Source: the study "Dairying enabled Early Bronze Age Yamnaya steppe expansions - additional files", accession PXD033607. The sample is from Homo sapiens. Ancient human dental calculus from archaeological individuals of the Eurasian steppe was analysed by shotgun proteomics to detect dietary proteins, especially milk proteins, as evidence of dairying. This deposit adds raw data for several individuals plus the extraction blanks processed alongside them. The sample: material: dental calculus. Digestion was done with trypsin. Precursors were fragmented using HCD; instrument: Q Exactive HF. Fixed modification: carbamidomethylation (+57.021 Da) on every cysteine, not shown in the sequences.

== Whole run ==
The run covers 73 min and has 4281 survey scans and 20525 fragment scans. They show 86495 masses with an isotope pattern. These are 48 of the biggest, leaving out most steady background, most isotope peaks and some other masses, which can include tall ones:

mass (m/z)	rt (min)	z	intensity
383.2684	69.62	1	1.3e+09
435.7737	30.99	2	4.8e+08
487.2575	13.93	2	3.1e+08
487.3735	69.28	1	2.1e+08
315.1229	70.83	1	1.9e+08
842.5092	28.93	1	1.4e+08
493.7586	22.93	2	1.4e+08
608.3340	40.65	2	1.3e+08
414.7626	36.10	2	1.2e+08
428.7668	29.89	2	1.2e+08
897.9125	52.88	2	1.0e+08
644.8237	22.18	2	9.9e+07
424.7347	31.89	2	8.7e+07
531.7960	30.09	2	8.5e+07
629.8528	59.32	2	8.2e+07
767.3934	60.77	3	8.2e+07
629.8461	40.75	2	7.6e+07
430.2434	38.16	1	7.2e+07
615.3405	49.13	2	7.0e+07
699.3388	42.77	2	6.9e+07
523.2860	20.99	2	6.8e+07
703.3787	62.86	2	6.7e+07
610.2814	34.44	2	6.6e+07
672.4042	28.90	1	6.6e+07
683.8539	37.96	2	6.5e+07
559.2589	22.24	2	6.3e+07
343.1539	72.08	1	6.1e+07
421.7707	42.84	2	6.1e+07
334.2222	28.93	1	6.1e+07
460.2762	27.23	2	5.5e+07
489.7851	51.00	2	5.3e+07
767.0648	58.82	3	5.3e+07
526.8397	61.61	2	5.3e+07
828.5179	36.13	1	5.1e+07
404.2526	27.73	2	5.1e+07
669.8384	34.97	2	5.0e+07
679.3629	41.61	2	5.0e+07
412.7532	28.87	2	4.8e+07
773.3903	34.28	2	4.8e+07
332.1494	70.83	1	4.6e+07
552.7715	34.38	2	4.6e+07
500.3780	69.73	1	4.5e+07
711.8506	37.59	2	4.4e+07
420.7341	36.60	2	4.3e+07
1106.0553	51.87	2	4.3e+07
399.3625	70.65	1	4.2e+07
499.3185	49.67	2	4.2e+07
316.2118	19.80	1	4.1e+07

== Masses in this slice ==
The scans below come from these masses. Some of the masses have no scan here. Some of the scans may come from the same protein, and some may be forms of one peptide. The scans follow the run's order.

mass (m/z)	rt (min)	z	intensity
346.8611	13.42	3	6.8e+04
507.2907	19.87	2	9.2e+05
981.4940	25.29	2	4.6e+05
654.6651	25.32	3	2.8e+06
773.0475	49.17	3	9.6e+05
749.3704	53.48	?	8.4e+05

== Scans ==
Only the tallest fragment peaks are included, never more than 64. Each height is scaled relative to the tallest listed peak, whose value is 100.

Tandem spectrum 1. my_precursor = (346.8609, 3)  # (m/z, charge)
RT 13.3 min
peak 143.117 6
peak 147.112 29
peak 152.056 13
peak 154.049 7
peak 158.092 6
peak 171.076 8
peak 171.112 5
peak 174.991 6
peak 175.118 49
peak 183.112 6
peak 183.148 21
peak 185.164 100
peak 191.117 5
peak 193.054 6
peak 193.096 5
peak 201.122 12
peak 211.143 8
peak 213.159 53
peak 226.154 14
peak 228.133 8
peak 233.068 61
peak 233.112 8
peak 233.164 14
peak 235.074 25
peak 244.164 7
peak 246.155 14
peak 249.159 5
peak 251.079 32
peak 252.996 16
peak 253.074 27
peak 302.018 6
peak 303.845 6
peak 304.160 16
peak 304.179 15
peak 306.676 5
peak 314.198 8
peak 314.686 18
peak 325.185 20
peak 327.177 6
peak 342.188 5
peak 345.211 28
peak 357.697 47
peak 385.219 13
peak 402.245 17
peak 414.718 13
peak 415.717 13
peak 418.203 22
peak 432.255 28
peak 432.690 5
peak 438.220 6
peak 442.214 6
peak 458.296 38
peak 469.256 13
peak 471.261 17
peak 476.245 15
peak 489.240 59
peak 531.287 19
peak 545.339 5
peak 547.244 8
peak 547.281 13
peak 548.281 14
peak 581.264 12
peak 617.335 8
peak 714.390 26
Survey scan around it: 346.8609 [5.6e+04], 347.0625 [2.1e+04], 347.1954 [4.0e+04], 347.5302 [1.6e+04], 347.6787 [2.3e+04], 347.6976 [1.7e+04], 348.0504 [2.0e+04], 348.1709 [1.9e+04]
Best candidate: VAGPKGPAGER [strong]
Assignments: a2 at 143.117 | y1-NH3 at 158.092 | b2 at 171.112 | y1 at 175.118 | b3 at 228.133 | y2 at 304.160 | b7++ at 304.179 | b4 at 325.185 | y7++ at 357.697 | y7 at 714.390

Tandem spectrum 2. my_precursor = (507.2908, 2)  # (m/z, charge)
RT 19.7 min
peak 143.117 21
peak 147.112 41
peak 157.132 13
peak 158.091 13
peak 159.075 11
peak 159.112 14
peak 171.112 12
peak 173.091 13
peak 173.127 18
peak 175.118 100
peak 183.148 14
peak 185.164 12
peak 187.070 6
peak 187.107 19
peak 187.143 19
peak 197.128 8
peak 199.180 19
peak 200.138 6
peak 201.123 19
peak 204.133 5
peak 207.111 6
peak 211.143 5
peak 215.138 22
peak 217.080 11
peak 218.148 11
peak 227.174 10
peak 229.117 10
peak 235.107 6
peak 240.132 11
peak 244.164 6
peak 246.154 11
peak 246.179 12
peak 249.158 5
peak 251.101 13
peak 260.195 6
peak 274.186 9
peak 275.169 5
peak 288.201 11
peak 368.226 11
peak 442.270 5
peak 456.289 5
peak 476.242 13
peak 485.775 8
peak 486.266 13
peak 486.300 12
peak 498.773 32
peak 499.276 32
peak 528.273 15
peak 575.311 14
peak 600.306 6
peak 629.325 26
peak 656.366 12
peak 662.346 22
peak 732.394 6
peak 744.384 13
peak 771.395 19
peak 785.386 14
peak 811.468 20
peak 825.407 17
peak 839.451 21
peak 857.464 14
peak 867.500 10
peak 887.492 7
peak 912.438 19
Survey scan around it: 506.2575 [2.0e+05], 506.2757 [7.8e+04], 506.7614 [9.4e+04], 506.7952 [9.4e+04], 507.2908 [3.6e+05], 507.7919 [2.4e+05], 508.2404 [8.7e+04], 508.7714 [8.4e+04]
Best candidate: RLEETLPR [strong]; alternatively RLEETPLR [very weak]
The peaks leave doubt about the order of one residue pair.
Assignments (first sequence): y1-NH3 at 158.091 | y1 at 175.118 | y3-NH3 at 368.226 | y4 at 486.300 | p-NH3++ at 498.773 | p-NH3++ M+1 at 499.276 | b4 at 528.273 | b5 at 629.325 | y6 at 744.384 | b7 at 839.451 | y7 at 857.464

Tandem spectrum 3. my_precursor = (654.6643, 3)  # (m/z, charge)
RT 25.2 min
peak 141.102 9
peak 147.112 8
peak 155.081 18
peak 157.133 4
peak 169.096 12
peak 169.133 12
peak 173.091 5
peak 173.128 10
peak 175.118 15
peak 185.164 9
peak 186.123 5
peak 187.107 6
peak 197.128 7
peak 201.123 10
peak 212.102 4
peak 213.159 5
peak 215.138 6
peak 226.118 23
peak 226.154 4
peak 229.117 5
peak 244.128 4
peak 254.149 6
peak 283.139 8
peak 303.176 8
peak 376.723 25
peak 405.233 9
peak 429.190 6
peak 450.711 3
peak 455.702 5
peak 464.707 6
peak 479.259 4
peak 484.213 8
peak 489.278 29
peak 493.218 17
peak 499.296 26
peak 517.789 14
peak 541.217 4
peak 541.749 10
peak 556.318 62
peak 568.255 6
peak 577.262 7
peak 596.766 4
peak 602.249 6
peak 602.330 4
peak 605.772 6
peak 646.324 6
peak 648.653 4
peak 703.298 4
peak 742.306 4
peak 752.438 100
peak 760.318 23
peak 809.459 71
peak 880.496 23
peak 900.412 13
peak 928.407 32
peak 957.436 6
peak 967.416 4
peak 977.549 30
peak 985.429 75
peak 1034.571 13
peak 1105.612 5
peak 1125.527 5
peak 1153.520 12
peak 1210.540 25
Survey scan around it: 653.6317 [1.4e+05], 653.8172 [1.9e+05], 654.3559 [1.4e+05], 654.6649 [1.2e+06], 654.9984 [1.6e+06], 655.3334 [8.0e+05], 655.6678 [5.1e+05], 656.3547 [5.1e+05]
Best candidate: SGDRGETGPAGPAGPVGPVGAR [very strong]
Assignments: int(PA-CO) at 141.102 | int(GP) at 155.081 | int(PA) at 169.096 | int(PV-CO) at 169.133 | y1 at 175.118 | int(PV) at 197.128 | int(GPA) at 226.118 | int(GPV) at 254.149 | int(GPAG) at 283.139 | y3 at 303.176 | y8++ at 376.723 | y9++ at 405.233 | b9++ at 429.190 | b10-H2O++ at 455.702 | b10++ at 464.707 | int(PAGPVG) at 479.259 | b11-H2O++ at 484.213 | y11++ at 489.278 | b11++ at 493.218 | y5 at 499.296 | y12++ at 517.789 | b12++ at 541.749 | y6 at 556.318 | b13-H2O++ at 568.255 | b13++ at 577.262 | b14-H2O++ at 596.766 | b6 at 602.249 | b14++ at 605.772 | p-H2O+++ at 648.653 | b7 at 703.298 | b8-H2O at 742.306 | y8 at 752.438 | b8 at 760.318 | y9 at 809.459 | y10 at 880.496 | a10 at 900.412 | b10 at 928.407 | a11 at 957.436 | b11-H2O at 967.416 | y11 at 977.549 | b11 at 985.429 | y12 at 1034.571 | y13 at 1105.612 | a13 at 1125.527 | b13 at 1153.520 | b14 at 1210.540

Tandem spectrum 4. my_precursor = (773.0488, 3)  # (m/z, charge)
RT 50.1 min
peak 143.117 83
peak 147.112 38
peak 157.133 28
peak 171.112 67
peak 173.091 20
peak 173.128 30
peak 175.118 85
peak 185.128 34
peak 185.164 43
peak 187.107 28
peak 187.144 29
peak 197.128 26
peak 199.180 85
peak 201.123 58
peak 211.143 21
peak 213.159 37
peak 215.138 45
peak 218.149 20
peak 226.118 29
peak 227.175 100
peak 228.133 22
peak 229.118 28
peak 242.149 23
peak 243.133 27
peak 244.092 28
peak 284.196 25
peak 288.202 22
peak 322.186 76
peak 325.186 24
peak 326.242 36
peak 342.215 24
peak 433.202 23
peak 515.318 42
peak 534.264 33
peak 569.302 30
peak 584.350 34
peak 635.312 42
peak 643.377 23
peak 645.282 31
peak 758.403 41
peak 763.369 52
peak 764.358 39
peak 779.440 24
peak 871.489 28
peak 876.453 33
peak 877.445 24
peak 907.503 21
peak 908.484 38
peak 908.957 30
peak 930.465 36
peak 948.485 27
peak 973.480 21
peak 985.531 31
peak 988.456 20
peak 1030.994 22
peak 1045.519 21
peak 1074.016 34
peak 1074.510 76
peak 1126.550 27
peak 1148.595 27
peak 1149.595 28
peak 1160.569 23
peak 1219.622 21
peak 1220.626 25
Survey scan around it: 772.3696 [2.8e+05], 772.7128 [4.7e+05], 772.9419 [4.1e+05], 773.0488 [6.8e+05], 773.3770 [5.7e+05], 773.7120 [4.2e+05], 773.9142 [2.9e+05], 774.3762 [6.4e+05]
Best candidate: AVSNEIVRFPTDQ[Deamidated]LTPDQ[Deamidated]ER [strong]
Assignments: a2 at 143.117 | b2 at 171.112 | y1 at 175.118 | y3 at 433.202 | y5 at 645.282 | b16-H2O++ at 876.453 | y15++ at 908.957 | y16++ at 973.480 | y8 at 988.456 | y18++ at 1074.016 | y18++ M+1 at 1074.510

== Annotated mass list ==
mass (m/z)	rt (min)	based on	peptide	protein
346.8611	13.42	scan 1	VAGPKGPAGER	COL1A1
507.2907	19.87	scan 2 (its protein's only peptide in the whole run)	RLEETLPR	KIF19 (rests on one peptide)
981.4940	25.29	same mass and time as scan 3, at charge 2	SGDRGETGPAGPAGPVGPVGAR	COL1A1
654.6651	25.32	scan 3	SGDRGETGPAGPAGPVGPVGAR	COL1A1
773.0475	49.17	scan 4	AVSNEIVRFPTDQ[Deamidated]LTPDQ[Deamidated]ER	MPO
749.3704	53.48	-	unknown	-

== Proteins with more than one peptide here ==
- Scans 1 and 3: 2 peptides of Collagen alpha-1(I) chain (COL1A1, P02452). These scans cover residues 501-511 and 1063-1084 of its 1464 residues.